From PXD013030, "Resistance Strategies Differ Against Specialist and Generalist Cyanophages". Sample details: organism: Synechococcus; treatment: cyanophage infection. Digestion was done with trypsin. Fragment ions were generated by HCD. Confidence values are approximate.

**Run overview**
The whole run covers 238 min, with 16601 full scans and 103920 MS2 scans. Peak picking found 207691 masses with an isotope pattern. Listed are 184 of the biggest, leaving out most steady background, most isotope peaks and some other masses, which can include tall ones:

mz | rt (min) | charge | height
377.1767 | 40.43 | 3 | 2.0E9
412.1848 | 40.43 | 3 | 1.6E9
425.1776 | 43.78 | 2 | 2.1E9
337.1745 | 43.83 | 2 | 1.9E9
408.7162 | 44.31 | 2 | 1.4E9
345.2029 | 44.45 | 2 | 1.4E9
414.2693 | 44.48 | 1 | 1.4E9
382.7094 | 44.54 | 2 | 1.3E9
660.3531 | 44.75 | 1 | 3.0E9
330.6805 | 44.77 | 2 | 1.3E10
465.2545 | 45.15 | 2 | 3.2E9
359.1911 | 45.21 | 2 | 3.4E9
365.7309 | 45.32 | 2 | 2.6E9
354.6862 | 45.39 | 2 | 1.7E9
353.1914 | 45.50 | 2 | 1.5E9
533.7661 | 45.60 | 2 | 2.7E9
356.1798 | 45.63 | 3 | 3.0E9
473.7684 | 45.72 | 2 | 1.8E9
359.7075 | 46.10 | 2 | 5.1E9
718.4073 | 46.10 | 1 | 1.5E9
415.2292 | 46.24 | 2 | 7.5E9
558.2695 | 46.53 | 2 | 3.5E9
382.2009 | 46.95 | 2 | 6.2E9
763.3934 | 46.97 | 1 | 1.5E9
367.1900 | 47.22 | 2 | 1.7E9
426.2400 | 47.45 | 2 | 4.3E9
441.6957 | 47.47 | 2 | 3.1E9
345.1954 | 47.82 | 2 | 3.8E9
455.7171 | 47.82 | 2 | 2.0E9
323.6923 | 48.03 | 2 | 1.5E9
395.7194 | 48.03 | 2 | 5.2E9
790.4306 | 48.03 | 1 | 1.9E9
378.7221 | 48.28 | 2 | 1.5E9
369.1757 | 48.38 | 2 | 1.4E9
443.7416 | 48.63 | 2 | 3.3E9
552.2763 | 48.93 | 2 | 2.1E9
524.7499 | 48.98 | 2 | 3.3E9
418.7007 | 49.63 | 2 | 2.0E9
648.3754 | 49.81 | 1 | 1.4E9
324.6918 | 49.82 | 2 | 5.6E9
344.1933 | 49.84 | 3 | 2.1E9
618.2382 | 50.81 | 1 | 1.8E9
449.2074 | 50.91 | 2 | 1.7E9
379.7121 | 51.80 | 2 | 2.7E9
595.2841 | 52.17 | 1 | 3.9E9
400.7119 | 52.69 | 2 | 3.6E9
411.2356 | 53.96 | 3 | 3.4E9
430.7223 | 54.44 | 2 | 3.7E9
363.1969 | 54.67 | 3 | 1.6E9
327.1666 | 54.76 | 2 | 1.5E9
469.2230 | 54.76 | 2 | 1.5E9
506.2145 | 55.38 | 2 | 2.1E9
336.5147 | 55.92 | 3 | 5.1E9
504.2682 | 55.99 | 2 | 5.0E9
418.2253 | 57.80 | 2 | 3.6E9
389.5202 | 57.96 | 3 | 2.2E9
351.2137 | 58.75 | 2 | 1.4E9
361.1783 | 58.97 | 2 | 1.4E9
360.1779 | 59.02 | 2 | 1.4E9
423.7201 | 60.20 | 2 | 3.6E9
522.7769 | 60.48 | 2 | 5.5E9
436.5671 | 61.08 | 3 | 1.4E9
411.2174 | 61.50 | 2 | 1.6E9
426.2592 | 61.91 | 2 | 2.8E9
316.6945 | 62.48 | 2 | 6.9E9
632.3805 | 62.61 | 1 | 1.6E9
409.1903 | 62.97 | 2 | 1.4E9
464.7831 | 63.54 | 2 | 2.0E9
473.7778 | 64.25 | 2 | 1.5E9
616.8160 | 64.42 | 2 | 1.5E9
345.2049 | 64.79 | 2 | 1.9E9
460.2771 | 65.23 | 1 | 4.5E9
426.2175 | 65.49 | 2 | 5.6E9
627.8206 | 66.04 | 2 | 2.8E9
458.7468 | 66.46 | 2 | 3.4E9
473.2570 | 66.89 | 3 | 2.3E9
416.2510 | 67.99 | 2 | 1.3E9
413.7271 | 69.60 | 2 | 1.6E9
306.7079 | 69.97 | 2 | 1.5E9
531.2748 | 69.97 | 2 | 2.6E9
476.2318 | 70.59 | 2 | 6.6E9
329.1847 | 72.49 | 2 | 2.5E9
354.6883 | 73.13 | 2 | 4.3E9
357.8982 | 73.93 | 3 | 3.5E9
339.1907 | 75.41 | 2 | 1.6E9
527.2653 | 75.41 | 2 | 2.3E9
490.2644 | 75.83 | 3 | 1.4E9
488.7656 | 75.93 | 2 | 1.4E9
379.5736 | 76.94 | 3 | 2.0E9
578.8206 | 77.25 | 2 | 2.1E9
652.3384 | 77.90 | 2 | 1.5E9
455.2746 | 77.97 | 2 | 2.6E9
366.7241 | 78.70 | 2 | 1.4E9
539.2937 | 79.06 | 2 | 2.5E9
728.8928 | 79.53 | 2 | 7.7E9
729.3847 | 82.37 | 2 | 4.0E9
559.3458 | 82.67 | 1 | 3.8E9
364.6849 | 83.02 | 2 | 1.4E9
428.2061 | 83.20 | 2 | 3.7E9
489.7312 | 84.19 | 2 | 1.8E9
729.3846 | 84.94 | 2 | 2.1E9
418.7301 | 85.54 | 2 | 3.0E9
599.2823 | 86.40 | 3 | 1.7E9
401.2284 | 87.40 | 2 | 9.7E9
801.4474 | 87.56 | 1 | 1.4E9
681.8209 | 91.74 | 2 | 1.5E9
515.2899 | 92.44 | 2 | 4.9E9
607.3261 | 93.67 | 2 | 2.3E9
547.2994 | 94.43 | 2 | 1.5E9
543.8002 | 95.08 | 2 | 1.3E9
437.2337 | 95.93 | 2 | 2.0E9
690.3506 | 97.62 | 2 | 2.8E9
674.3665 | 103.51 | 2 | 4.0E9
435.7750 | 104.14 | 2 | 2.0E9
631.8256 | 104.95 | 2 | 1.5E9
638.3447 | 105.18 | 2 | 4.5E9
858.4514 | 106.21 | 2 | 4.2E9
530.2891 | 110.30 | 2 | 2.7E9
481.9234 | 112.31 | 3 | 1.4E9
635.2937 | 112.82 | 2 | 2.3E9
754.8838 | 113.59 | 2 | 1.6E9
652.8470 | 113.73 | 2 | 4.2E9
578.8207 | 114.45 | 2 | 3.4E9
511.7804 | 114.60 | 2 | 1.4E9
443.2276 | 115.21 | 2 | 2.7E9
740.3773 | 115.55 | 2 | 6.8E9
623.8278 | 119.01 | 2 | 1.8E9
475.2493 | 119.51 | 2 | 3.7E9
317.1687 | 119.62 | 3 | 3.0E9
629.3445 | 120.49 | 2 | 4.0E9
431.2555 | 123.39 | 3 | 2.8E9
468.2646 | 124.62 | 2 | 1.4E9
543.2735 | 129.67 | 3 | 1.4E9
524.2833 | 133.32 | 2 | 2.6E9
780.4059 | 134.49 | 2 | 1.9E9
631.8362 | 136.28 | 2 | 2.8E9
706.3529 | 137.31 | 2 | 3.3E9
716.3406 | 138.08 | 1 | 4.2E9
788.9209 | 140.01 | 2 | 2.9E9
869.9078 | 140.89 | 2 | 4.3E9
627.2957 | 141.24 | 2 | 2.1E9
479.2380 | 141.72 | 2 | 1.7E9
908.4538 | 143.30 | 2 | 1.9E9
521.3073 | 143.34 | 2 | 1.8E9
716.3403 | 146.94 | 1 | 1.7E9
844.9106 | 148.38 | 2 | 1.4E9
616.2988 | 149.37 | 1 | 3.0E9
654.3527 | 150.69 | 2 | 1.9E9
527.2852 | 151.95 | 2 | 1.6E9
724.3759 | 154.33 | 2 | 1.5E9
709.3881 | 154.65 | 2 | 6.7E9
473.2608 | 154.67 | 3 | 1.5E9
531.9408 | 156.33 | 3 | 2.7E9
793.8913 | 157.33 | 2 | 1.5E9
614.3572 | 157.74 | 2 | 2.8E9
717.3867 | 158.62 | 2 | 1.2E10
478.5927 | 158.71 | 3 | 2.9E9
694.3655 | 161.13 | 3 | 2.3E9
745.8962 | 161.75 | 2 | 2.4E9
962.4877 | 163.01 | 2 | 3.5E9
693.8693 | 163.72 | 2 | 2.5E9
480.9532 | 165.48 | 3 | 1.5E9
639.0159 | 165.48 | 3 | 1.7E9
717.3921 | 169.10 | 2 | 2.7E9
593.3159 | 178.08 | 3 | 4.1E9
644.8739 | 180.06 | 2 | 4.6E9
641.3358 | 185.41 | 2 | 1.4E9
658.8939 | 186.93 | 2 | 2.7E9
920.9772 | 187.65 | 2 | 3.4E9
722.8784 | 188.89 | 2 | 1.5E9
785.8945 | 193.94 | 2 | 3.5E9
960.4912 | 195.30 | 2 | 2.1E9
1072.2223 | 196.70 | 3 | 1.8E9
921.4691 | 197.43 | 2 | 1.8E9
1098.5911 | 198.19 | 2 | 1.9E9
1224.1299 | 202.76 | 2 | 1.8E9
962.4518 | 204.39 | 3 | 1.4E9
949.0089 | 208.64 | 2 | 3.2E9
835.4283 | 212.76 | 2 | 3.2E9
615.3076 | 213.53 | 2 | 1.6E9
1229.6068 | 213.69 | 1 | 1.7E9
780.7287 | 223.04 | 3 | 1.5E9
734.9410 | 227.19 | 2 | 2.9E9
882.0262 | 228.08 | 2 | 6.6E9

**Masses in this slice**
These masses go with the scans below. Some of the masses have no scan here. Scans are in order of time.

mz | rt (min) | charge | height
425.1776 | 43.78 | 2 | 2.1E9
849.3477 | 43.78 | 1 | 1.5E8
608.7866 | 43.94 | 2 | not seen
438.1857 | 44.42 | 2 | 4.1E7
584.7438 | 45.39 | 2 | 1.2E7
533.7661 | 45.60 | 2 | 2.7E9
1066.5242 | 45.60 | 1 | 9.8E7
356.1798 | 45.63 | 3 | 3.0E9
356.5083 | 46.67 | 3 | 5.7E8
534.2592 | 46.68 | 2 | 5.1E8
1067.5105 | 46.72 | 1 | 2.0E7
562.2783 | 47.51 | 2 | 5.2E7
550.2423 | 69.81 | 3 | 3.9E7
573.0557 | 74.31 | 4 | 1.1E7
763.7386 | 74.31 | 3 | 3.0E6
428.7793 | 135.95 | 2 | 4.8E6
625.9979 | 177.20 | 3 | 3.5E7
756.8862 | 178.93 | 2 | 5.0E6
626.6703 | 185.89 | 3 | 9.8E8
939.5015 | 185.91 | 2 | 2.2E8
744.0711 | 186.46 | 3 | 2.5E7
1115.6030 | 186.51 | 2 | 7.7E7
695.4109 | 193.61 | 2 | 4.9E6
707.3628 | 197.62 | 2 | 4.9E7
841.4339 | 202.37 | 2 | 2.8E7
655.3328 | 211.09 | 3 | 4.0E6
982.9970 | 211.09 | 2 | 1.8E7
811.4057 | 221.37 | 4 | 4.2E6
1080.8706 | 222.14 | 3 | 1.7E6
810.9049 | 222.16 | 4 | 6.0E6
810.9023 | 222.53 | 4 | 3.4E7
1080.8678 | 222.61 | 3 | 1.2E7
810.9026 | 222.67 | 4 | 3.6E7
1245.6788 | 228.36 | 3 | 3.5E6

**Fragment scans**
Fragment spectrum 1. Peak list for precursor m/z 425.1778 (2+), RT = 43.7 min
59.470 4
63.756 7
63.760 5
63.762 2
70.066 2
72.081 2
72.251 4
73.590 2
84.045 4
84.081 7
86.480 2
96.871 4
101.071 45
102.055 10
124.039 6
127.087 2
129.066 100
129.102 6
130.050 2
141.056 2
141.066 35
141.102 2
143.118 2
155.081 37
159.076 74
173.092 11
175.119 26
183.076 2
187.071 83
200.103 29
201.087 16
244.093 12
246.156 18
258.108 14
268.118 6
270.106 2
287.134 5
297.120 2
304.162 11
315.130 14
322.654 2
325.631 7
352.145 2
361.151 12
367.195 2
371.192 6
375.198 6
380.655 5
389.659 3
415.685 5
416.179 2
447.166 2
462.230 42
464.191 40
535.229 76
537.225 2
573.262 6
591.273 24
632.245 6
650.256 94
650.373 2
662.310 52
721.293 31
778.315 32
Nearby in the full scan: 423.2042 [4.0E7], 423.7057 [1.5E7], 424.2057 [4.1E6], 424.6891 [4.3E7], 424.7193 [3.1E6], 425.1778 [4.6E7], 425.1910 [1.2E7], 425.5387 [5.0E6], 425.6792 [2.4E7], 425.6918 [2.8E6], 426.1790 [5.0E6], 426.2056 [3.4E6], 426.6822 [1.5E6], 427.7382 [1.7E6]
Identified fragments: [(175.119, "y1"), (304.162, "y2"), (464.191, "y3"), (535.229, "y4"), (268.118, "y4(2+)"), (650.256, "y5"), (325.631, "y5(2+)"), (721.293, "y6"), (361.151, "y6(2+)"), (778.315, "y7"), (389.659, "y7(2+)"), (129.066, "b2"), (200.103, "b3"), (315.130, "b4"), (287.134, "y2-NH3"), (447.166, "y3-NH3"), (632.245, "y5-H2O"), (352.145, "y6-H2O(2+)"), (380.655, "y7-H2O(2+)"), (297.120, "b4-H2O"), (101.071, "a2"), (416.179, "p-H2O(2+)"), (159.076, "internal-AD-CO"), (187.071, "internal-AD"), (244.093, "internal-GAD"), (258.108, "internal-ADA"), (84.045, "immonium E-H2O"), (102.055, "immonium E")]
Best candidate: AGADAC(+57.02)ER
Chance of being right: 0.90

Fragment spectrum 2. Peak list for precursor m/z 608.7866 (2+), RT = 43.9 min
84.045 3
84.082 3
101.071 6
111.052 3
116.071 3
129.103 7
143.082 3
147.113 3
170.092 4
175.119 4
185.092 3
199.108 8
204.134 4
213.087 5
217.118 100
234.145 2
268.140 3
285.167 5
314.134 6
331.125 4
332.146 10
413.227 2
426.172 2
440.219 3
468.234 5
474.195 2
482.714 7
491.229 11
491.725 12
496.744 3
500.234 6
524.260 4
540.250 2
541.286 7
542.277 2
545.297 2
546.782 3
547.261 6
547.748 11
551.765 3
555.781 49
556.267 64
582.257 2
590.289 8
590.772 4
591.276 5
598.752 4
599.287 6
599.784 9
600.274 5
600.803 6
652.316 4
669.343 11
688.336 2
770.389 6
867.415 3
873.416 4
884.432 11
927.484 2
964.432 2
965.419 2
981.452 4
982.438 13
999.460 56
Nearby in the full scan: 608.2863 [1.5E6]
Identified fragments: [(217.118, "y2"), (332.146, "y3"), (285.167, "b2"), (413.227, "b3"), (541.286, "b4"), (669.343, "b5"), (770.389, "b6"), (884.432, "b7"), (999.460, "b8"), (500.234, "b8(2+)"), (199.108, "y2-H2O"), (314.134, "y3-H2O"), (268.140, "b2-NH3"), (524.260, "b4-NH3"), (652.316, "b5-NH3"), (867.415, "b7-NH3"), (981.452, "b8-H2O"), (982.438, "b8-NH3"), (491.229, "b8-H2O(2+)"), (491.725, "b8-NH3(2+)"), (540.250, "b9-NH3(2+)"), (101.071, "a1"), (599.287, "p-H2O(2+)"), (185.092, "internal-DP-CO"), (213.087, "internal-DP"), (331.125, "internal-TND"), (84.045, "immonium Q-NH3"), (599.784, "p-H2O(2+) isotope")]
Best candidate: QRQQQTNDPT with an M+1 precursor
Chance of being right: 0.90

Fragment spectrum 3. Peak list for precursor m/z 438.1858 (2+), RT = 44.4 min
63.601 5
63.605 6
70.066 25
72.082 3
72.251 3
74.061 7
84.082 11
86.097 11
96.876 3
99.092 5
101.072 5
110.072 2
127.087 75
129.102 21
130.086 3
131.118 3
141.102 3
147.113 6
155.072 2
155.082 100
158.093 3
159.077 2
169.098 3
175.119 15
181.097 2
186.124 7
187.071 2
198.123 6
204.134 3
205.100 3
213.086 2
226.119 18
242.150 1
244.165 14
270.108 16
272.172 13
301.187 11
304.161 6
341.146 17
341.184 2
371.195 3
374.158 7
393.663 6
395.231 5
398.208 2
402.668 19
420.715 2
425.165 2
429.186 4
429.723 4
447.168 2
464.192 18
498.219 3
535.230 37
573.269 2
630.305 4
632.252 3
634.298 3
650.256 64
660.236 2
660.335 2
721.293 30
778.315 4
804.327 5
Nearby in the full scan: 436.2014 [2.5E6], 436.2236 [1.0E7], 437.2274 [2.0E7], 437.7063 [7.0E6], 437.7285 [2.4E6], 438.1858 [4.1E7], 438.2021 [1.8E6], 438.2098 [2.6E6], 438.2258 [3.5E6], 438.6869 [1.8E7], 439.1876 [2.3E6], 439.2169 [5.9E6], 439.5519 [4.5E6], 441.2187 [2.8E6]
Relative to scan 1, the neutral mass is about 26.02 Da heavier. Shared peaks include scan 1's y1, y2, y3, y4, y5, y6 and y7. Shifted by that mass: that scan's b2 to 155.082, b3 to 226.119, b4 to 341.146.
Identified fragments: [(175.119, "y1"), (304.161, "y2"), (464.192, "y3"), (535.230, "y4"), (650.256, "y5"), (721.293, "y6"), (778.315, "y7"), (155.082, "b2"), (226.119, "b3"), (341.146, "b4"), (158.093, "y1-NH3"), (447.168, "y3-NH3"), (632.252, "y5-H2O"), (70.066, "a1"), (127.087, "a2"), (198.123, "a3"), (429.186, "p-H2O(2+)"), (159.077, "internal-AD-CO"), (187.071, "internal-AD")]
Best candidate: (+26.02)-AGADAC(+57.02)ER
Chance of being right: 0.85

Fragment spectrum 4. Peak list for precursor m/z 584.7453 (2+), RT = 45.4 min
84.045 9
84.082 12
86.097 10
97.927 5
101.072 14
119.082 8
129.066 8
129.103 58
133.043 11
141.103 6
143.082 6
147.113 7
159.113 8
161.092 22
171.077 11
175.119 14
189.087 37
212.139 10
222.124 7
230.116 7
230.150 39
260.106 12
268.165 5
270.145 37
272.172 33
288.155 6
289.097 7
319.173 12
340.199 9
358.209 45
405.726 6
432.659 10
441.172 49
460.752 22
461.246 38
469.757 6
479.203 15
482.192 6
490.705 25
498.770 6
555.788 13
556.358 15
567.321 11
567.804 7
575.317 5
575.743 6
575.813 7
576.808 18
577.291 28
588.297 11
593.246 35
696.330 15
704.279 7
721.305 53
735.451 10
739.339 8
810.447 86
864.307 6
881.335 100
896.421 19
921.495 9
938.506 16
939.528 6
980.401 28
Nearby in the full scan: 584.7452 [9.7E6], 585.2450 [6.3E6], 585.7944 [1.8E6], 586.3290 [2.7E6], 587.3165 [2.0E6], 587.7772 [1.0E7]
Identified fragments: [(175.119, "y1"), (319.173, "y3"), (479.203, "y4"), (593.246, "y5"), (721.305, "y6"), (881.335, "y7"), (441.172, "y7(2+)"), (980.401, "y8"), (490.705, "y8(2+)"), (189.087, "b2"), (288.155, "b3"), (704.279, "y6-NH3"), (864.307, "y7-NH3"), (432.659, "y7-NH3(2+)"), (482.192, "y8-NH3(2+)"), (171.077, "b2-H2O"), (270.145, "b3-H2O"), (161.092, "a2"), (575.743, "p-H2O(2+)"), (260.106, "internal-VC(+57.02)"), (289.097, "internal-C(+57.02)Q"), (84.045, "immonium Q-NH3"), (101.072, "immonium Q"), (133.043, "immonium C(cam)")]
Best candidate: TSVC(+57.02)QNC(+57.02)GSR
Chance of being right: 0.99

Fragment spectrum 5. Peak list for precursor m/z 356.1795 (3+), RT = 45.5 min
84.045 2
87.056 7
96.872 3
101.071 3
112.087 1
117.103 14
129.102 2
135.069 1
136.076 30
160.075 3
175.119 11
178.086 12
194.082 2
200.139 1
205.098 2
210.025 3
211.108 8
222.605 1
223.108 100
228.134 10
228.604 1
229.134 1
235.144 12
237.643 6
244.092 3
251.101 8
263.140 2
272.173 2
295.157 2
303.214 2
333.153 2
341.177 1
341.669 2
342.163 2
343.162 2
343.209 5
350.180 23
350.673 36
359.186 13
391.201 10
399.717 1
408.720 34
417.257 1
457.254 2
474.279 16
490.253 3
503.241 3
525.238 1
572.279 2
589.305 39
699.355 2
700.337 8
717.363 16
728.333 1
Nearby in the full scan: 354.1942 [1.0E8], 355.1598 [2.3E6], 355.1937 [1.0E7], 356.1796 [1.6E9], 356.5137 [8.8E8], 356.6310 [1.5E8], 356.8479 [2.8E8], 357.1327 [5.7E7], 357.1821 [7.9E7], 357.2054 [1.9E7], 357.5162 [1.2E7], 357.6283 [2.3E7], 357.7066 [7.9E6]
Identified fragments: [(175.119, "y1"), (303.214, "y2"), (417.257, "y3"), (474.279, "y4"), (237.643, "y4(2+)"), (589.305, "y5"), (295.157, "y5(2+)"), (717.363, "y6"), (359.186, "y6(2+)"), (408.720, "y7(2+)"), (490.253, "y8(2+)"), (251.101, "b2"), (457.254, "y4-NH3"), (572.279, "y5-NH3"), (699.355, "y6-H2O"), (700.337, "y6-NH3"), (350.673, "y6-NH3(2+)"), (399.717, "y7-H2O(2+)"), (223.108, "a2"), (350.180, "p-H2O(3+)"), (200.139, "internal-VQ-CO"), (228.134, "internal-VQ"), (235.144, "internal-YV-CO"), (244.092, "internal-QD"), (263.140, "internal-YV"), (343.162, "internal-VQD"), (84.045, "immonium Q-NH3"), (87.056, "immonium N"), (101.071, "immonium Q"), (112.087, "immonium R-NH3"), (136.076, "immonium Y")]
Best candidate: SYVQDGNKR
Chance of being right: 0.90

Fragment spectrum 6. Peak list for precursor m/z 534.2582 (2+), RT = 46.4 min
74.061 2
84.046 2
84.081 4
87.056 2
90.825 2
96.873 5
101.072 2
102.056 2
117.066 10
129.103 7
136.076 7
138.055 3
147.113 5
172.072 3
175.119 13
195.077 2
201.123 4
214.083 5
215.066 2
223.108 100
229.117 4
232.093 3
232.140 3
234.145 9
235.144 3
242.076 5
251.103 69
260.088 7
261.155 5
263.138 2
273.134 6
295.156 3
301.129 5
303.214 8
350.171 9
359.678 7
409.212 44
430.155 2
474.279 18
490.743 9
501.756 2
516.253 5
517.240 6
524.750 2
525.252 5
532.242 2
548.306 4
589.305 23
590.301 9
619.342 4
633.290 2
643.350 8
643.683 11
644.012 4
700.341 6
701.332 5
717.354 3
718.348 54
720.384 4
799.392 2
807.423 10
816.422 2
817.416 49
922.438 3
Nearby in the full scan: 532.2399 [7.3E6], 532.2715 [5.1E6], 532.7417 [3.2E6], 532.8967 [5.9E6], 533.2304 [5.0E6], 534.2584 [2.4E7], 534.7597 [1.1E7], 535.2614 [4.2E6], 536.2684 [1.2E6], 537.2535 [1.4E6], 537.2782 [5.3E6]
Against scan 5, the neutral mass is about 0.99 Da heavier. The peaks in common include that scan's b2, y1, y2, y4, y5 and y5(2+). Moved by the same mass, divided by the ion's charge: scan 5's y6 to 718.348, y6(2+) to 359.678, y7(2+) to 409.212, y8(2+) to 490.743.
Identified fragments: [(175.119, "y1"), (303.214, "y2"), (474.279, "y4"), (589.305, "y5"), (295.156, "y5(2+)"), (718.348, "y6"), (359.678, "y6(2+)"), (817.416, "y7"), (409.212, "y7(2+)"), (490.743, "y8(2+)"), (251.103, "b2"), (350.171, "b3"), (700.341, "y6-H2O"), (223.108, "a2"), (525.252, "p-H2O(2+)"), (172.072, "internal-GN"), (201.123, "internal-VQ(+0.98)-CO"), (229.117, "internal-VQ(+0.98)"), (235.144, "internal-YV-CO"), (263.138, "internal-YV"), (84.081, "immonium K-NH3"), (87.056, "immonium N"), (136.076, "immonium Y")]
Best candidate: SYVQ(+0.98)DGNKR
Chance of being right: 0.99

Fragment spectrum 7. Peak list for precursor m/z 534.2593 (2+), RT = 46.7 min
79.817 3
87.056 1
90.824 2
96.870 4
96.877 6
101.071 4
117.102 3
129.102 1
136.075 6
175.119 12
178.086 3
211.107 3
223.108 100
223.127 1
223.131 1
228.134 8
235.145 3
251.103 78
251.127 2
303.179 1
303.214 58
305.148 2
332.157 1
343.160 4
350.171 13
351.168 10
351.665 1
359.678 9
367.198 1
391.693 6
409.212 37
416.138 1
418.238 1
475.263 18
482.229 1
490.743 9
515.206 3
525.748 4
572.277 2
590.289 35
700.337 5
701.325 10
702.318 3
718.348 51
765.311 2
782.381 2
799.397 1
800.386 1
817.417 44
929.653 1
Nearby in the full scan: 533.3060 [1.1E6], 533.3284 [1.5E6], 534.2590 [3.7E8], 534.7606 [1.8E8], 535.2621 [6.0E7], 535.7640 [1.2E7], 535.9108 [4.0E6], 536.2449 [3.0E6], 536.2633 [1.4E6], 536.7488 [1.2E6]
The same precursor as scan 6 and at about the same time. A modification may sit on another residue here, which would move the fragments between the two sites. Recurring here: scan 6's b3, y1, y2, y6, y6(2+), y7, y7(2+) and y8(2+).
Identified fragments: [(175.119, "y1"), (303.214, "y2"), (418.238, "y3"), (475.263, "y4"), (590.289, "y5"), (718.348, "y6"), (359.678, "y6(2+)"), (817.417, "y7"), (409.212, "y7(2+)"), (490.743, "y8(2+)"), (251.103, "b2"), (350.171, "b3"), (765.311, "b7"), (572.277, "y5-H2O"), (700.337, "y6-H2O"), (701.325, "y6-NH3"), (351.168, "y6-NH3(2+)"), (800.386, "y7-NH3"), (482.229, "y8-NH3(2+)"), (332.157, "b3-H2O"), (223.108, "a2"), (525.748, "p-NH3(2+)"), (228.134, "internal-VQ"), (343.160, "internal-VQD"), (101.071, "immonium Q"), (136.075, "immonium Y")]
Best candidate: SYVQDGN(+0.98)KR
Chance of being right: 0.99

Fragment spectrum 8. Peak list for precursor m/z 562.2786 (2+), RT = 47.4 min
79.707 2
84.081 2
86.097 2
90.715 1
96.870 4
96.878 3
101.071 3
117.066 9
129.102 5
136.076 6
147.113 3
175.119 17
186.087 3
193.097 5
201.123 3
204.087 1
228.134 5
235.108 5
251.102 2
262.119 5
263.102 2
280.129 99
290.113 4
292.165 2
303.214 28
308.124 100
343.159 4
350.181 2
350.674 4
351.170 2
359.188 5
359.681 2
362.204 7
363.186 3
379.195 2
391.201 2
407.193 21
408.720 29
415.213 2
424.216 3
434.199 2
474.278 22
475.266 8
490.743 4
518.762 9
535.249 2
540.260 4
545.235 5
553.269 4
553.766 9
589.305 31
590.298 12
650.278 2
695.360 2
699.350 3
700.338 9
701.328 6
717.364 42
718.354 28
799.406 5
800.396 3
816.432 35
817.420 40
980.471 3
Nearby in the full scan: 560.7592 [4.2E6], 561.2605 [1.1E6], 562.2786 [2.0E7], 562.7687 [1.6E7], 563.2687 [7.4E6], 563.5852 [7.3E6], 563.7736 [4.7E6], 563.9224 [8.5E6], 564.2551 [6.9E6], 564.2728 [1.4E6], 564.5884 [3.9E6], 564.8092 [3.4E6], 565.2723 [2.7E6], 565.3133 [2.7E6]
Identified fragments: [(175.119, "y1"), (303.214, "y2"), (474.278, "y4"), (589.305, "y5"), (717.364, "y6"), (359.188, "y6(2+)"), (816.432, "y7"), (408.720, "y7(2+)"), (308.124, "b2"), (407.193, "b3"), (535.249, "b4"), (650.278, "b5"), (699.350, "y6-H2O"), (700.338, "y6-NH3"), (350.181, "y6-H2O(2+)"), (350.674, "y6-NH3(2+)"), (799.406, "y7-NH3"), (290.113, "b2-H2O"), (117.066, "a1"), (280.129, "a2"), (379.195, "a3"), (553.269, "p-H2O(2+)"), (553.766, "p-NH3(2+)"), (228.134, "internal-VQ"), (343.159, "internal-VQD"), (391.201, "internal-YVQ"), (84.081, "immonium K-NH3"), (101.071, "immonium Q"), (136.076, "immonium Y")]
Best candidate: (+57.02)-SYVQDGNKR
Chance of being right: 0.45

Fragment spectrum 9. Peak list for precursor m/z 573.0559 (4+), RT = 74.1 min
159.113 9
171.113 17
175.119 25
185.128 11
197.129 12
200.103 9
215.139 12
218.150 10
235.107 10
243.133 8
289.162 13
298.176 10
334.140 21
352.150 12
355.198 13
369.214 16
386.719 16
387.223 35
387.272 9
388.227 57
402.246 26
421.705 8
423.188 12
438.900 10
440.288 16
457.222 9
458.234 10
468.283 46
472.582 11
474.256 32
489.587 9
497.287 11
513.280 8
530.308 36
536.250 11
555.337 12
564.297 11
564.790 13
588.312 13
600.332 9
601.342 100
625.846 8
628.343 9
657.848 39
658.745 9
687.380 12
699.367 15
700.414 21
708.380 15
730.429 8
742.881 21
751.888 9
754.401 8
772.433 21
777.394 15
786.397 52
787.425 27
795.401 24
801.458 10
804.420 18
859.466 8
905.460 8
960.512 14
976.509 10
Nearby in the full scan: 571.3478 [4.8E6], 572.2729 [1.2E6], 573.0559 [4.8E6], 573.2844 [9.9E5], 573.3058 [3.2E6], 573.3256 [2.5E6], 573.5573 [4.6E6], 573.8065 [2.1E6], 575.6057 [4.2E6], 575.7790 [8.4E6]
Identified fragments: [(175.119, "y1"), (289.162, "y2"), (402.246, "y3"), (530.308, "y4"), (601.342, "y5"), (700.414, "y6"), (600.332, "b11(2+)"), (657.848, "b12(2+)"), (438.900, "b12(3+)"), (472.582, "b13(3+)"), (751.888, "b14(2+)"), (795.401, "b15(2+)"), (513.280, "y4-NH3"), (497.287, "b9-H2O(2+)"), (699.367, "b13-H2O(2+)"), (742.881, "b14-H2O(2+)"), (786.397, "b15-H2O(2+)")]
Best candidate: RKPGKPM(+15.99)LSSTDTSSVAQLNR
Chance of being right: 0.98

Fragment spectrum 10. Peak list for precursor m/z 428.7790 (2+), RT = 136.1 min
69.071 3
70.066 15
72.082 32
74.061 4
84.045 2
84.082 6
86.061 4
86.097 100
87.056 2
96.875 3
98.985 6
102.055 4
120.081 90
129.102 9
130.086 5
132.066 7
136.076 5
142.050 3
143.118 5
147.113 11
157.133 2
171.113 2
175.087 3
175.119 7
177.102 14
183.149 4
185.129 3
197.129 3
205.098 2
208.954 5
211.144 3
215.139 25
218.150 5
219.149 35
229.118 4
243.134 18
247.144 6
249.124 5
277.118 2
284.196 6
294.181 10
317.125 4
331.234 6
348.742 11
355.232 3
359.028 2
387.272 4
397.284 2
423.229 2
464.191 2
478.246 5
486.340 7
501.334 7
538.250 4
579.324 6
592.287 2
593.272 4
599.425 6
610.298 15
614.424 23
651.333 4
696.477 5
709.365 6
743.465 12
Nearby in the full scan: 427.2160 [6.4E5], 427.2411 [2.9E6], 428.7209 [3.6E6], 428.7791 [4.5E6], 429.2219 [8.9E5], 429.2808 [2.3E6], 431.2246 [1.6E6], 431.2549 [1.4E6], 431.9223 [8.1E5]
Identified fragments: [(147.113, "y1"), (218.150, "y2"), (331.234, "y3"), (501.334, "y5"), (614.424, "y6"), (743.465, "y7"), (243.134, "b2"), (129.102, "y1-H2O"), (130.086, "y1-NH3"), (215.139, "a2"), (284.196, "internal-LAV"), (355.232, "internal-AVLA"), (397.284, "internal-LAVL"), (72.082, "immonium V"), (84.045, "immonium E-H2O"), (84.082, "immonium K-NH3"), (86.097, "immonium L/I"), (102.055, "immonium E")]
Best candidate: IELAVLAK
Chance of being right: 0.99

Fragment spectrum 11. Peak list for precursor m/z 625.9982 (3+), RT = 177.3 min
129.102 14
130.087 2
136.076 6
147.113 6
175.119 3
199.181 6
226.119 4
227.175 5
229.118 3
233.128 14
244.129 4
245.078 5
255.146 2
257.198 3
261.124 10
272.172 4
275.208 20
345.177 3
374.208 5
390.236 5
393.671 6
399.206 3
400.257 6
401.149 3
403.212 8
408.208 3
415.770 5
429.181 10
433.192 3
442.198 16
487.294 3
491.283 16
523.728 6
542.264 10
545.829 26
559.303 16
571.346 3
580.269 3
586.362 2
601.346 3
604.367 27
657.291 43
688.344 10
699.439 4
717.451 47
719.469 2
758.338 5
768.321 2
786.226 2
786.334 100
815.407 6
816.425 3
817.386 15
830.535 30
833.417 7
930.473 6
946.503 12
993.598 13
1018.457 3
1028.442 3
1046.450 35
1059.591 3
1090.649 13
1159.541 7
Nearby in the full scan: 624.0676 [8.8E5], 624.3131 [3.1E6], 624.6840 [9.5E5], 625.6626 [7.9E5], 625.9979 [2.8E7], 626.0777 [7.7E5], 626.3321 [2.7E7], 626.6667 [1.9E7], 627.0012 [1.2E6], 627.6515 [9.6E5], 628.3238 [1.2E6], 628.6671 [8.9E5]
Identified fragments: [(147.113, "y1"), (275.208, "y2"), (390.236, "y3"), (491.283, "y4"), (604.367, "y5"), (717.451, "y6"), (830.535, "y7"), (415.770, "y7(2+)"), (993.598, "y8"), (1090.649, "y9"), (545.829, "y9(2+)"), (429.181, "b4"), (542.264, "b5"), (657.291, "b6"), (786.334, "b7"), (1046.450, "b9"), (1159.541, "b10"), (129.102, "y1-H2O"), (130.087, "y1-NH3"), (257.198, "y2-H2O"), (586.362, "y5-H2O"), (699.439, "y6-H2O"), (601.346, "y10-H2O(2+)"), (768.321, "b7-H2O"), (1028.442, "b9-H2O"), (758.338, "a7"), (1018.457, "a9"), (199.181, "internal-IL-CO"), (227.175, "internal-IL"), (229.118, "internal-LD"), (233.128, "internal-PY-CO"), (244.129, "internal-DK"), (245.078, "internal-DE"), (261.124, "internal-PY"), (345.177, "internal-TDK"), (374.208, "internal-PYI"), (487.294, "internal-PYIL"), (136.076, "immonium Y")]
Best candidate: M(+15.99)E(-18.01)AVLDEPYILLTDKK
Chance of being right: 0.60
Also possible: M(+15.99)EAVLDE(-18.01)PYILLTDKK, 0.25

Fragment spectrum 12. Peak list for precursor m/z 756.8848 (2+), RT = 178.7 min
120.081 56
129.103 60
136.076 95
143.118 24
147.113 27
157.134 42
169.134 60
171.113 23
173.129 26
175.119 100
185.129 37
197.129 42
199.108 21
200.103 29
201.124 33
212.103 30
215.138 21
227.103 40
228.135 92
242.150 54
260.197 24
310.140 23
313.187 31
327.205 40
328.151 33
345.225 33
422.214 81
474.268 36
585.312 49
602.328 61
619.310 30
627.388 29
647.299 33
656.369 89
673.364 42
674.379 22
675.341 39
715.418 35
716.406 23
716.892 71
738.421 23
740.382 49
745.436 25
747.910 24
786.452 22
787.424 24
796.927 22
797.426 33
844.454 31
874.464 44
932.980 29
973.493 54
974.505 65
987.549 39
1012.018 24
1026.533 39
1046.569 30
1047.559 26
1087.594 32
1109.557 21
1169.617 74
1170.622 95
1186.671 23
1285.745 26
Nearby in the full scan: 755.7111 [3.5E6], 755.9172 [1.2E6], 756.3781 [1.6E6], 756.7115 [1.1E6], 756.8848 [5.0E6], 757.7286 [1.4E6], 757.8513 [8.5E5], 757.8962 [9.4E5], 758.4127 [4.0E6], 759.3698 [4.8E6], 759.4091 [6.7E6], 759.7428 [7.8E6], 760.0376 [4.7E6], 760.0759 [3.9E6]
Identified fragments: -
Best candidate: no peptide assigned

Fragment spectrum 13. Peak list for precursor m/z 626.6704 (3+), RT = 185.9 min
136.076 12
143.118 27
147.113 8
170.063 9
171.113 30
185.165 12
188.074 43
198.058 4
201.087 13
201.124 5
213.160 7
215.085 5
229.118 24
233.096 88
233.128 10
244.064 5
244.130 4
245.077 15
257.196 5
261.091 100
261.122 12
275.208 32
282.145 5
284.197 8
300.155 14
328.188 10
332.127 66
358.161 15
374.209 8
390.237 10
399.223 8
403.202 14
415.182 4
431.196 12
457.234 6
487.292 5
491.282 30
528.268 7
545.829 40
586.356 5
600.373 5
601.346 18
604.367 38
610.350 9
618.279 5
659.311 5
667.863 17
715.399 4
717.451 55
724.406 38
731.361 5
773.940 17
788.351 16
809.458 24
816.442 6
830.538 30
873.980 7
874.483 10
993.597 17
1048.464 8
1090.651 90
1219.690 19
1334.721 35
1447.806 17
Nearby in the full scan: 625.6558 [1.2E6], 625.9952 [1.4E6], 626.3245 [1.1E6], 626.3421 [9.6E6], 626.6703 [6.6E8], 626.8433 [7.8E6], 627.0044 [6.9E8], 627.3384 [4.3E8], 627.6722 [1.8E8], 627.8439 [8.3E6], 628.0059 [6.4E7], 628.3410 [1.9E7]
Identified fragments: [(147.113, "y1"), (275.208, "y2"), (390.237, "y3"), (491.282, "y4"), (604.367, "y5"), (717.451, "y6"), (830.538, "y7"), (993.597, "y8"), (1090.651, "y9"), (545.829, "y9(2+)"), (1219.690, "y10"), (610.350, "y10(2+)"), (1334.721, "y11"), (667.863, "y11(2+)"), (1447.806, "y12"), (724.406, "y12(2+)"), (773.940, "y13(2+)"), (809.458, "y14(2+)"), (873.980, "y15(2+)"), (261.091, "b2"), (332.127, "b3"), (431.196, "b4"), (659.311, "b6"), (788.351, "b7"), (1048.464, "b9"), (257.196, "y2-H2O"), (586.356, "y5-H2O"), (601.346, "y10-H2O(2+)"), (715.399, "y12-H2O(2+)"), (233.096, "a2"), (403.202, "a4"), (143.118, "internal-AV-CO"), (171.113, "internal-AV"), (185.165, "internal-VL-CO"), (201.087, "internal-EA"), (201.124, "internal-LD-CO"), (213.160, "internal-VL"), (229.118, "internal-LD"), (233.128, "internal-PY-CO"), (244.130, "internal-DK"), (245.077, "internal-DE"), (261.122, "internal-PY"), (282.145, "internal-EAV-H2O"), (284.197, "internal-AVL"), (300.155, "internal-EAV"), (328.188, "internal-VLD"), (358.161, "internal-LDE"), (374.209, "internal-PYI"), (399.223, "internal-AVLD"), (487.292, "internal-PYIL"), (600.373, "internal-PYILL"), (136.076, "immonium Y"), (874.483, "y15(2+) isotope")]
Best candidate: MEAVLDEPYILLTDKK
Chance of being right: 0.99

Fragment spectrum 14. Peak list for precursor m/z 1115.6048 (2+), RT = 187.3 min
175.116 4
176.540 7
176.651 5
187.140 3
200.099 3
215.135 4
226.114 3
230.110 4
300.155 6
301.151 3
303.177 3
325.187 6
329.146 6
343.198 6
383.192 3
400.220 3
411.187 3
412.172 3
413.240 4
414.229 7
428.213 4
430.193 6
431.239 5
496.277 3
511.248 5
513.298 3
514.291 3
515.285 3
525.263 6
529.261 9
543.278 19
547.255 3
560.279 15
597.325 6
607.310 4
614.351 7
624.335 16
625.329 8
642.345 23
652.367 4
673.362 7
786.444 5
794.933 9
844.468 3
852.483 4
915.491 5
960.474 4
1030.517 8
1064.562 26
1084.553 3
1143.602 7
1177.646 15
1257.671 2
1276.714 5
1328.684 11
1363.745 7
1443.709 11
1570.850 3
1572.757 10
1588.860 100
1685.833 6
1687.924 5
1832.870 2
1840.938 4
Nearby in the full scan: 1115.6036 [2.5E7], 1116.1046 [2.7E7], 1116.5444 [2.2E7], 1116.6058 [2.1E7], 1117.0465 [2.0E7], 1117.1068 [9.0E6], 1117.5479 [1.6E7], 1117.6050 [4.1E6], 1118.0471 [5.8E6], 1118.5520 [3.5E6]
Identified fragments: [(652.367, "y6"), (852.483, "y8"), (1064.562, "y10"), (1177.646, "y11"), (1276.714, "y12"), (1363.745, "y13"), (1588.860, "y15"), (794.933, "y15(2+)"), (1687.924, "y16"), (844.468, "y16(2+)"), (343.198, "b3"), (543.278, "b5"), (642.345, "b6"), (1570.850, "y15-H2O"), (325.187, "b3-H2O"), (525.263, "b5-H2O"), (624.335, "b6-H2O"), (515.285, "a5"), (614.351, "a6"), (300.155, "internal-AEV"), (301.151, "internal-TQA"), (329.146, "internal-QAE"), (428.213, "internal-QAEV"), (430.193, "internal-TQAE")]
Best candidate: LTQAEVPQSVLPDTVFTASVK
Chance of being right: 0.99
Probable co-eluting peptide: TLGQM(+15.99)LEDGQLDELIEQQR (2+), giving y2 303.177, b4 400.220, y3 431.239, b5 547.255, y4 560.279, y5 673.362, y6 786.444, y7 915.491, y8 1030.517, y9 1143.602, y11 1328.684, y12 1443.709, y13 1572.757, y14 1685.833, y15 1832.870

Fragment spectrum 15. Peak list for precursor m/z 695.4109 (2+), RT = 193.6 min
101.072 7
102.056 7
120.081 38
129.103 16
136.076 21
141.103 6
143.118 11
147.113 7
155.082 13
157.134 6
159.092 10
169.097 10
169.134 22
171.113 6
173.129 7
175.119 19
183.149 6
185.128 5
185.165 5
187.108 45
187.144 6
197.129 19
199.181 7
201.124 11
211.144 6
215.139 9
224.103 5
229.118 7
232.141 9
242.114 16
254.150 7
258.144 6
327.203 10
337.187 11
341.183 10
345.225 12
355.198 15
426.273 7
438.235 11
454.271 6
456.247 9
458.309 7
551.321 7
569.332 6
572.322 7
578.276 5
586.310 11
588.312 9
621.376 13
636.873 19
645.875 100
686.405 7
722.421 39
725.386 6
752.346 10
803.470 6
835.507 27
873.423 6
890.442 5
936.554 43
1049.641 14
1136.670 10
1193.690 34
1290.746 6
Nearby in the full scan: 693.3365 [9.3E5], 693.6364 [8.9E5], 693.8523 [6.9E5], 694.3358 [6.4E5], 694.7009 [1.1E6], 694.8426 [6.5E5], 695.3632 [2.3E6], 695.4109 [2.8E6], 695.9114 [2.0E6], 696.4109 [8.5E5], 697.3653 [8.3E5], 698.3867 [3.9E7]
Identified fragments: [(175.119, "y1"), (232.141, "y2"), (345.225, "y3"), (458.309, "y4"), (621.376, "y5"), (722.421, "y6"), (835.507, "y7"), (936.554, "y8"), (1049.641, "y9"), (1136.670, "y10"), (1193.690, "y11"), (1290.746, "y12"), (645.875, "y12(2+)"), (197.129, "b2"), (254.150, "b3"), (341.183, "b4"), (454.271, "b5"), (636.873, "y12-H2O(2+)"), (169.134, "a2"), (426.273, "a5"), (686.405, "p-H2O(2+)"), (143.118, "internal-LG-CO"), (155.082, "internal-PG"), (171.113, "internal-LG"), (173.129, "internal-SL-CO"), (187.144, "internal-LT-CO"), (201.124, "internal-SL"), (215.139, "internal-LT"), (224.103, "internal-PGS-H2O"), (242.114, "internal-PGS"), (258.144, "internal-GSL"), (355.198, "internal-PGSL"), (456.247, "internal-PGSLT"), (569.332, "internal-PGSLTI"), (136.076, "immonium Y")]
Best candidate: VPGSLTITYILGR
Chance of being right: 0.99

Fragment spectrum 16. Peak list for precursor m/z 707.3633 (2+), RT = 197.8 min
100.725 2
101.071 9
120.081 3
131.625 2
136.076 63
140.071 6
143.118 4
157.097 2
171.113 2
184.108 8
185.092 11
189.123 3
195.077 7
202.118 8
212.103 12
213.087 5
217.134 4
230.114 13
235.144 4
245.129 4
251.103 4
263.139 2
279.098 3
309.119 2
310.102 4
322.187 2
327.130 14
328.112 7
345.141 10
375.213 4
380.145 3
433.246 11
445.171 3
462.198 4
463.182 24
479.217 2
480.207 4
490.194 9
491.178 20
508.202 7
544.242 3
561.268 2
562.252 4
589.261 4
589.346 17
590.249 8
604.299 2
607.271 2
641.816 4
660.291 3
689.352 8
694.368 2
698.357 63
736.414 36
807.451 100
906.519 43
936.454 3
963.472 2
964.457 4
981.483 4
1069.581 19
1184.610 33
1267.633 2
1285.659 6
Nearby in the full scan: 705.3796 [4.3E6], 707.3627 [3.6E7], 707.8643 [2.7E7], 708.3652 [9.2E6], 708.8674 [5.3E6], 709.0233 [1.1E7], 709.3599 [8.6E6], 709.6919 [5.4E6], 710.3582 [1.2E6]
Identified fragments: [(189.123, "y2"), (433.246, "y4"), (589.346, "y5"), (736.414, "y6"), (807.451, "y7"), (906.519, "y8"), (1069.581, "y9"), (1184.610, "y10"), (1285.659, "y11"), (230.114, "b2"), (345.141, "b3"), (508.202, "b4"), (607.271, "b5"), (981.483, "b8"), (641.816, "b11(2+)"), (171.113, "y2-H2O"), (212.103, "b2-H2O"), (213.087, "b2-NH3"), (327.130, "b3-H2O"), (328.112, "b3-NH3"), (490.194, "b4-H2O"), (491.178, "b4-NH3"), (589.261, "b5-H2O"), (590.249, "b5-NH3"), (963.472, "b8-H2O"), (964.457, "b8-NH3"), (604.299, "b10-H2O(2+)"), (101.071, "a1"), (202.118, "a2"), (480.207, "a4"), (698.357, "p-H2O(2+)"), (217.134, "internal-PF-CO"), (235.144, "internal-YV-CO"), (245.129, "internal-PF"), (251.103, "internal-DY-CO"), (263.139, "internal-YV"), (279.098, "internal-DY"), (375.213, "internal-AFR"), (380.145, "internal-TDY"), (479.217, "internal-TDYV"), (120.081, "immonium F"), (136.076, "immonium Y")]
Best candidate: QTDYVAFRPFGI
Chance of being right: 0.99

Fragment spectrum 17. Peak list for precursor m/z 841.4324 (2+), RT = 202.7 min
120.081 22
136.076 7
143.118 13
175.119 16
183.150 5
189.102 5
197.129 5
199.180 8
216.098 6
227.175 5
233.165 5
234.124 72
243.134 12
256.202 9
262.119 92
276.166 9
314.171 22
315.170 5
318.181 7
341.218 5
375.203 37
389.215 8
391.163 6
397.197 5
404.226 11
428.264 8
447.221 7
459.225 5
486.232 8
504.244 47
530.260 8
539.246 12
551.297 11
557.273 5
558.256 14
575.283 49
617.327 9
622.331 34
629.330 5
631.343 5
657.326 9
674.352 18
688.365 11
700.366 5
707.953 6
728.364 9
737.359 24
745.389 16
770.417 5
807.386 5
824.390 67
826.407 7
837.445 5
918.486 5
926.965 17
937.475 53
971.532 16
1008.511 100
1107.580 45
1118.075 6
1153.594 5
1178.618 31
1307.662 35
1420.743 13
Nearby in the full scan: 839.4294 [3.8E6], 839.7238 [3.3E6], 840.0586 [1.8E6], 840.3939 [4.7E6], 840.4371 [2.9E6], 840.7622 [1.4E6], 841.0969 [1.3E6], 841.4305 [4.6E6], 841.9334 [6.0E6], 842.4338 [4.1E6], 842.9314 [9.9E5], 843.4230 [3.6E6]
Identified fragments: [(175.119, "y1"), (276.166, "y2"), (404.226, "y3"), (551.297, "y4"), (622.331, "y5"), (737.359, "y6"), (824.390, "y7"), (937.475, "y8"), (1008.511, "y9"), (1107.580, "y10"), (1178.618, "y11"), (1307.662, "y12"), (1420.743, "y13"), (262.119, "b2"), (375.203, "b3"), (504.244, "b4"), (575.283, "b5"), (674.352, "b6"), (745.389, "b7"), (486.232, "b4-H2O"), (557.273, "b5-H2O"), (234.124, "a2"), (243.134, "internal-IE"), (314.171, "internal-IEA"), (120.081, "immonium F")]
Best candidate: (+57.02)-GFIEAVALSDAFQTR
Chance of being right: 0.55

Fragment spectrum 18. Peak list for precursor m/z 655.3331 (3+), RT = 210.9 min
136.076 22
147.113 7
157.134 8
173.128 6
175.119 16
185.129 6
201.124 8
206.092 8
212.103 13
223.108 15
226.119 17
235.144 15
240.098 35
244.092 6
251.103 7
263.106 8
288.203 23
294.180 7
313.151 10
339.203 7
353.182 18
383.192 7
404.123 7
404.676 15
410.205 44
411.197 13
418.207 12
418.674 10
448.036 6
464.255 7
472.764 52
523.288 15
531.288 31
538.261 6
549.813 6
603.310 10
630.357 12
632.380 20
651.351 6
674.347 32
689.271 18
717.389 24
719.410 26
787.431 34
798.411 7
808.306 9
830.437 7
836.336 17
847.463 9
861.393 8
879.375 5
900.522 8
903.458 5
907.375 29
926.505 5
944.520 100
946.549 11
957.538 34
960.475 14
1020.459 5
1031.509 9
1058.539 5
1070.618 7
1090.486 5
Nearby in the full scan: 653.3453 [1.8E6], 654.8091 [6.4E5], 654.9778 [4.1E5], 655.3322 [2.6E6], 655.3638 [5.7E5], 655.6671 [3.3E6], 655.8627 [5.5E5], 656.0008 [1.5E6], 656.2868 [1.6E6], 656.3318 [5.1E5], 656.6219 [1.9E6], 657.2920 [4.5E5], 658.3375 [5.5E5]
Identified fragments: [(147.113, "y1"), (294.180, "y2"), (632.380, "y5"), (719.410, "y6"), (847.463, "y7"), (944.520, "y8"), (472.764, "y8(2+)"), (689.271, "b6"), (836.336, "b7"), (907.375, "b8"), (1020.459, "b9"), (830.437, "y7-NH3"), (926.505, "y8-H2O"), (464.255, "y8-NH3(2+)"), (879.375, "a8"), (244.092, "internal-GGE"), (313.151, "internal-PQS"), (339.203, "internal-LPQ"), (404.123, "internal-C(+57.02)GGE"), (410.205, "internal-PQSP"), (538.261, "internal-PQSPQ")]
Best candidate: VC(+57.02)GGEWFALPQSPQLFK
Chance of being right: 0.99

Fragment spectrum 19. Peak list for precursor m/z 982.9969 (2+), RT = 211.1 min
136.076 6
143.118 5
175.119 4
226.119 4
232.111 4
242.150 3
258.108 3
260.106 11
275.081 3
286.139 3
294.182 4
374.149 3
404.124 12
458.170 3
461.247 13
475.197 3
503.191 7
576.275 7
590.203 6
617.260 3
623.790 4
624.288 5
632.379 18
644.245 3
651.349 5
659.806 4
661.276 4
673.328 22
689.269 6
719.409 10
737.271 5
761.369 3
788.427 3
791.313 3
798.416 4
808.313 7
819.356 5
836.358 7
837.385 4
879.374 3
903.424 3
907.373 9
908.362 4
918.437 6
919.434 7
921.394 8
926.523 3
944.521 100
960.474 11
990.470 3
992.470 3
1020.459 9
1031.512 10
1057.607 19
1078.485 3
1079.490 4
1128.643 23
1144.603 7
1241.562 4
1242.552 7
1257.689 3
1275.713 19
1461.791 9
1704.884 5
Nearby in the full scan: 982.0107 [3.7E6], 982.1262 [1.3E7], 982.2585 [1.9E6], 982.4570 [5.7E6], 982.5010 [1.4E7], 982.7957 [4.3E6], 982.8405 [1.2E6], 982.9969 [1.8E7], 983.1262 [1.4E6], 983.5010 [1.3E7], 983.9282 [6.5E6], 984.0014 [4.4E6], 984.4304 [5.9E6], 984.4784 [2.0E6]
Identified fragments: [(294.182, "y2"), (632.379, "y5"), (719.409, "y6"), (944.521, "y8"), (1057.607, "y9"), (1128.643, "y10"), (1275.713, "y11"), (1461.791, "y12"), (1704.884, "y15"), (260.106, "b2"), (374.149, "b4"), (503.191, "b5"), (689.269, "b6"), (907.373, "b8"), (1020.459, "b9"), (1257.689, "y11-H2O"), (232.111, "a2"), (475.197, "a5"), (661.276, "a6"), (992.470, "a9"), (226.119, "internal-PQ"), (242.150, "internal-QL"), (275.081, "internal-C(+57.02)GG"), (404.124, "internal-C(+57.02)GGE"), (651.349, "internal-PQSPQL")]
Best candidate: VC(+57.02)GGEWFALPQSPQLFK with an M+1 precursor
Chance of being right: 0.99

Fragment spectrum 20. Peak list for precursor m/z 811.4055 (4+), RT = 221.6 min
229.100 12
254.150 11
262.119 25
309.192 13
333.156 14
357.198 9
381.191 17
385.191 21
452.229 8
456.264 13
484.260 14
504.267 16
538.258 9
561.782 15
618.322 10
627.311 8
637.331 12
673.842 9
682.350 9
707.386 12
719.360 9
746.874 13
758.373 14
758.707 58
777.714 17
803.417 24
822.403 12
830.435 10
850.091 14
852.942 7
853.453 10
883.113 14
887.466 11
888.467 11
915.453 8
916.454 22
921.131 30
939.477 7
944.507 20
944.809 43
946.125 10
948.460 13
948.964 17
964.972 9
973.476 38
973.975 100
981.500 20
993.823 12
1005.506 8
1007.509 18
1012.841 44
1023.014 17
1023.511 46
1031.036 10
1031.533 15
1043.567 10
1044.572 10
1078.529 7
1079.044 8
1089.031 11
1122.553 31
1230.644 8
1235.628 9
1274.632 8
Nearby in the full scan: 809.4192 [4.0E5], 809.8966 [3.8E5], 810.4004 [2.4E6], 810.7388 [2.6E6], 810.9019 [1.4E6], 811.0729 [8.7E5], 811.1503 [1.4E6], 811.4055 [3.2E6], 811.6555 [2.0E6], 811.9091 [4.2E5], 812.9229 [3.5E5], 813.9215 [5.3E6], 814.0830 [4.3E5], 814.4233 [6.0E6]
Identified fragments: [(707.386, "y7"), (822.403, "y8"), (504.267, "y10(2+)"), (1122.553, "y11"), (561.782, "y11(2+)"), (1235.628, "y12"), (618.322, "y12(2+)"), (682.350, "y13(2+)"), (746.874, "y14(2+)"), (803.417, "y15(2+)"), (852.942, "y16(2+)"), (888.467, "y17(2+)"), (981.500, "y19(2+)"), (1031.036, "y20(2+)"), (1274.632, "y24(2+)"), (850.091, "y24(3+)"), (883.113, "y25(3+)"), (921.131, "y26(3+)"), (944.809, "y27(3+)"), (993.823, "y28(3+)"), (1012.841, "y29(3+)"), (262.119, "b3"), (673.842, "y13-NH3(2+)"), (333.156, "internal-FAN"), (1031.533, "y20(2+) isotope")]
Best candidate: GFGFANVDDEKVADAVIEQLN(+0.98)GKDFGGSALR with an M+2 precursor
Chance of being right: 0.40

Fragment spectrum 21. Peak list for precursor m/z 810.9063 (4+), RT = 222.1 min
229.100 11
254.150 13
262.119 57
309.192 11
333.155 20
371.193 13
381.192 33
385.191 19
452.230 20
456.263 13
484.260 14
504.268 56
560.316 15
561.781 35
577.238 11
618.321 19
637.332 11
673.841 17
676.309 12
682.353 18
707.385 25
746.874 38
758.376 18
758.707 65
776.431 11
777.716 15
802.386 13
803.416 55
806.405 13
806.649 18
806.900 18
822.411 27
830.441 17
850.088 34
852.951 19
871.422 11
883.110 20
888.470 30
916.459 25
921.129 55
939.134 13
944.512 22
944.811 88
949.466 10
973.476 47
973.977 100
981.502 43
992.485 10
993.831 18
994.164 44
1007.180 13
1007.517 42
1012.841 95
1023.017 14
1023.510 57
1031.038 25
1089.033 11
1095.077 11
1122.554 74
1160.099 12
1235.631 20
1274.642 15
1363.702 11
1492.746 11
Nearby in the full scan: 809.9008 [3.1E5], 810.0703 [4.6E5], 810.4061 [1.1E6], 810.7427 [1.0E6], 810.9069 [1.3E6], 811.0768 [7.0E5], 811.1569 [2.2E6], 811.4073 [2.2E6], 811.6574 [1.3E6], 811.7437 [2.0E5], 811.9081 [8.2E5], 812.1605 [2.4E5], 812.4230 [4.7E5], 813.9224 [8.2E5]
Identified fragments: [(560.316, "y6"), (707.385, "y7"), (822.411, "y8"), (1007.517, "y10"), (504.268, "y10(2+)"), (1122.554, "y11"), (561.781, "y11(2+)"), (1235.631, "y12"), (618.321, "y12(2+)"), (1363.702, "y13"), (682.353, "y13(2+)"), (1492.746, "y14"), (746.874, "y14(2+)"), (803.416, "y15(2+)"), (852.951, "y16(2+)"), (888.470, "y17(2+)"), (981.502, "y19(2+)"), (1031.038, "y20(2+)"), (1095.077, "y21(2+)"), (1274.642, "y24(2+)"), (850.088, "y24(3+)"), (883.110, "y25(3+)"), (921.129, "y26(3+)"), (944.811, "y27(3+)"), (993.831, "y28(3+)"), (1012.841, "y29(3+)"), (262.119, "b3"), (673.841, "y13-NH3(2+)"), (577.238, "b6-NH3"), (676.309, "b7-NH3"), (806.405, "p-H2O(4+)"), (806.649, "p-NH3(4+)"), (333.155, "internal-FAN"), (371.193, "internal-IEQ"), (806.900, "p-NH3(4+) isotope"), (994.164, "y28(3+) isotope")]
Best candidate: GFGFANVDDEKVADAVIEQLN(+0.98)GKDFGGSALR
Chance of being right: 0.99

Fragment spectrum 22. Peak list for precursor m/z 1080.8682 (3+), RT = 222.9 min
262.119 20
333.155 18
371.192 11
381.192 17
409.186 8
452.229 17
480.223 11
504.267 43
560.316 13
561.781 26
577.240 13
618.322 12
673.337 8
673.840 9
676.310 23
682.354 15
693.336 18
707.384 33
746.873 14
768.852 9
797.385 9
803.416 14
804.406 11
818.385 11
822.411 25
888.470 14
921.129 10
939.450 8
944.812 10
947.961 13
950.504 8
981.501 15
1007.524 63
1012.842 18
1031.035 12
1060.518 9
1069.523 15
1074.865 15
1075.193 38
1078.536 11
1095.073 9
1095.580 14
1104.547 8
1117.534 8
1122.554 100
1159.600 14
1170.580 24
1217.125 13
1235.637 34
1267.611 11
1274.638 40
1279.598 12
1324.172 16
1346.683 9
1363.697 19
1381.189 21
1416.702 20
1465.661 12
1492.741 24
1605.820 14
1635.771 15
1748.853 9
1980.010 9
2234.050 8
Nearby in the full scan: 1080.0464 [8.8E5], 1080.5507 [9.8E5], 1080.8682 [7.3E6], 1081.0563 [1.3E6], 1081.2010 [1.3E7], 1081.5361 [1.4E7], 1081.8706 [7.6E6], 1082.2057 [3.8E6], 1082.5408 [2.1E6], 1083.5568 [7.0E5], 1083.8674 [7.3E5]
Same neutral mass as scan 21, at another charge. Recurring here: that scan's y14(2+), y15(2+), y17(2+), y19(2+), y20(2+), y21(2+), y24(2+) and y29(3+).
Identified fragments: [(560.316, "y6"), (707.384, "y7"), (822.411, "y8"), (950.504, "y9"), (1007.524, "y10"), (504.267, "y10(2+)"), (1122.554, "y11"), (561.781, "y11(2+)"), (1235.637, "y12"), (618.322, "y12(2+)"), (1363.697, "y13"), (682.354, "y13(2+)"), (1492.741, "y14"), (746.873, "y14(2+)"), (1605.820, "y15"), (803.416, "y15(2+)"), (888.470, "y17(2+)"), (981.501, "y19(2+)"), (1031.035, "y20(2+)"), (1095.073, "y21(2+)"), (1159.600, "y22(2+)"), (1217.125, "y23(2+)"), (1274.638, "y24(2+)"), (1324.172, "y25(2+)"), (1381.189, "y26(2+)"), (1416.702, "y27(2+)"), (1012.842, "y29(3+)"), (262.119, "b3"), (409.186, "b4"), (480.223, "b5"), (693.336, "b7"), (1279.598, "b12"), (1465.661, "b14"), (768.852, "b15(2+)"), (1635.771, "b16"), (818.385, "b16(2+)"), (1748.853, "b17"), (939.450, "b18(2+)"), (2234.050, "b21"), (1117.534, "b21(2+)"), (1267.611, "b24(2+)"), (804.406, "y8-H2O"), (1104.547, "y11-H2O"), (1346.683, "y13-NH3"), (673.840, "y13-NH3(2+)"), (577.240, "b6-NH3"), (676.310, "b7-NH3"), (381.192, "a4"), (452.229, "a5"), (1074.865, "p-H2O(3+)"), (1075.193, "p-NH3(3+)"), (333.155, "internal-FAN"), (371.192, "internal-IEQ"), (1095.580, "y21(2+) isotope")]
Best candidate: GFGFANVDDEKVADAVIEQLN(+0.98)GKDFGGSALR
Chance of being right: 0.99

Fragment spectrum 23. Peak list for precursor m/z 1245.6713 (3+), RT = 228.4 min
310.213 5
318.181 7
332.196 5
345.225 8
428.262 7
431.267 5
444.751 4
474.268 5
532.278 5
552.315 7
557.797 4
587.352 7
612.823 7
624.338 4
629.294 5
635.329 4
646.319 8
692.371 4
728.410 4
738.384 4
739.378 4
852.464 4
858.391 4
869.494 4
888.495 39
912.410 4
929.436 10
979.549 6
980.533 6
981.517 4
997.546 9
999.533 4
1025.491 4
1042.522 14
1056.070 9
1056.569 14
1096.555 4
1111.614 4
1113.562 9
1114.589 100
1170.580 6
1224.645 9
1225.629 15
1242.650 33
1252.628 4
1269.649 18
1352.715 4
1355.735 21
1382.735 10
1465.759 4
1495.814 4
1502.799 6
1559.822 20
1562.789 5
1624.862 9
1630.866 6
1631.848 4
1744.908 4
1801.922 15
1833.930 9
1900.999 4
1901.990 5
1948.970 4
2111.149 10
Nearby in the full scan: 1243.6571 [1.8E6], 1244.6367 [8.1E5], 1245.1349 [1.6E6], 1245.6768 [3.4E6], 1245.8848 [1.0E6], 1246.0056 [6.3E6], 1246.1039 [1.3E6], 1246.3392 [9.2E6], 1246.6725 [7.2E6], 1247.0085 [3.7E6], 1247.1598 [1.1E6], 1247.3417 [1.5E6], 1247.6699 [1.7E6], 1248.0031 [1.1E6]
Identified fragments: [(345.225, "y3"), (474.268, "y4"), (587.352, "y5"), (888.495, "y8"), (444.751, "y8(2+)"), (1114.589, "y10"), (557.797, "y10(2+)"), (1242.650, "y11"), (1355.735, "y12"), (1502.799, "y13"), (1559.822, "y14"), (1630.866, "y15"), (1744.908, "y16"), (1801.922, "y17"), (1900.999, "y18"), (2111.149, "y20"), (1056.070, "y20(2+)"), (332.196, "b3"), (532.278, "b5"), (646.319, "b6"), (858.391, "b8"), (929.436, "b9"), (1042.522, "b10"), (1113.562, "b11"), (1170.580, "b12"), (1269.649, "b13"), (1382.735, "b14"), (1495.814, "b15"), (1624.862, "b16"), (999.533, "y9-H2O"), (1224.645, "y11-H2O"), (1225.629, "y11-NH3"), (612.823, "y11-H2O(2+)"), (629.294, "b6-NH3"), (912.410, "b9-NH3"), (1025.491, "b10-NH3"), (1252.628, "b13-NH3"), (310.213, "internal-PIV"), (318.181, "internal-GFI"), (552.315, "internal-PIVGNA"), (1056.569, "y20(2+) isotope"), (1901.990, "y18 isotope")]
Best candidate: ALFAENPDAIAGVILEPIVGNAGFIQPEPGFLEGLR
Chance of being right: 0.99

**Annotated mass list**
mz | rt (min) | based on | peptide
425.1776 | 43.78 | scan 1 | AGADAC(+57.02)ER
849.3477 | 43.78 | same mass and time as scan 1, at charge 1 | AGADAC(+57.02)ER
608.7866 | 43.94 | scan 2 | QRQQQTNDPT with an M+1 precursor
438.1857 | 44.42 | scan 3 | (+26.02)-AGADAC(+57.02)ER
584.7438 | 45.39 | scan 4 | TSVC(+57.02)QNC(+57.02)GSR
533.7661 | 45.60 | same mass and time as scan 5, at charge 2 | SYVQDGNKR
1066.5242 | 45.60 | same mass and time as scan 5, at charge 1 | SYVQDGNKR
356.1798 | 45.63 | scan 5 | SYVQDGNKR
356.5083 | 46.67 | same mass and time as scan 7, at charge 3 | SYVQDGN(+0.98)KR
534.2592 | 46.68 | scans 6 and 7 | SYVQ(+0.98)DGNKR
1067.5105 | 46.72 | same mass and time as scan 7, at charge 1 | SYVQDGN(+0.98)KR
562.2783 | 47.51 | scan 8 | (+57.02)-SYVQDGNKR (only a guess)
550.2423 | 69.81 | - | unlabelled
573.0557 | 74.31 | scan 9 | RKPGKPM(+15.99)LSSTDTSSVAQLNR
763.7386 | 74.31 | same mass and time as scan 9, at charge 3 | RKPGKPM(+15.99)LSSTDTSSVAQLNR
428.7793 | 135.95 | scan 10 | IELAVLAK
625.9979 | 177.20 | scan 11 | M(+15.99)E(-18.01)AVLDEPYILLTDKK (site uncertain)
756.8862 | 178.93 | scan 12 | unlabelled
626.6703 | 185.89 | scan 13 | MEAVLDEPYILLTDKK
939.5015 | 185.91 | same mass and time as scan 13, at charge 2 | MEAVLDEPYILLTDKK
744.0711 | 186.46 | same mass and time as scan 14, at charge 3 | LTQAEVPQSVLPDTVFTASVK
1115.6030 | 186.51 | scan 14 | LTQAEVPQSVLPDTVFTASVK
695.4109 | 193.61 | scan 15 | VPGSLTITYILGR
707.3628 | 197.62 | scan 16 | QTDYVAFRPFGI
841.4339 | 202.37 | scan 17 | (+57.02)-GFIEAVALSDAFQTR (uncertain)
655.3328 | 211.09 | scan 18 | VC(+57.02)GGEWFALPQSPQLFK
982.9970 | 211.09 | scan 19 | VC(+57.02)GGEWFALPQSPQLFK with an M+1 precursor
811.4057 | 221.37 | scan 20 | GFGFANVDDEKVADAVIEQLN(+0.98)GKDFGGSALR with an M+2 precursor (only a guess)
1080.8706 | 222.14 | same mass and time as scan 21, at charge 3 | GFGFANVDDEKVADAVIEQLN(+0.98)GKDFGGSALR
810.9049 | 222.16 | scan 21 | GFGFANVDDEKVADAVIEQLN(+0.98)GKDFGGSALR
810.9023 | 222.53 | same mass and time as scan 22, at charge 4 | GFGFANVDDEKVADAVIEQLN(+0.98)GKDFGGSALR
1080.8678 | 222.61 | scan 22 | GFGFANVDDEKVADAVIEQLN(+0.98)GKDFGGSALR
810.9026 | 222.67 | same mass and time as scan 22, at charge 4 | GFGFANVDDEKVADAVIEQLN(+0.98)GKDFGGSALR
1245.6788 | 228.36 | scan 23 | ALFAENPDAIAGVILEPIVGNAGFIQPEPGFLEGLR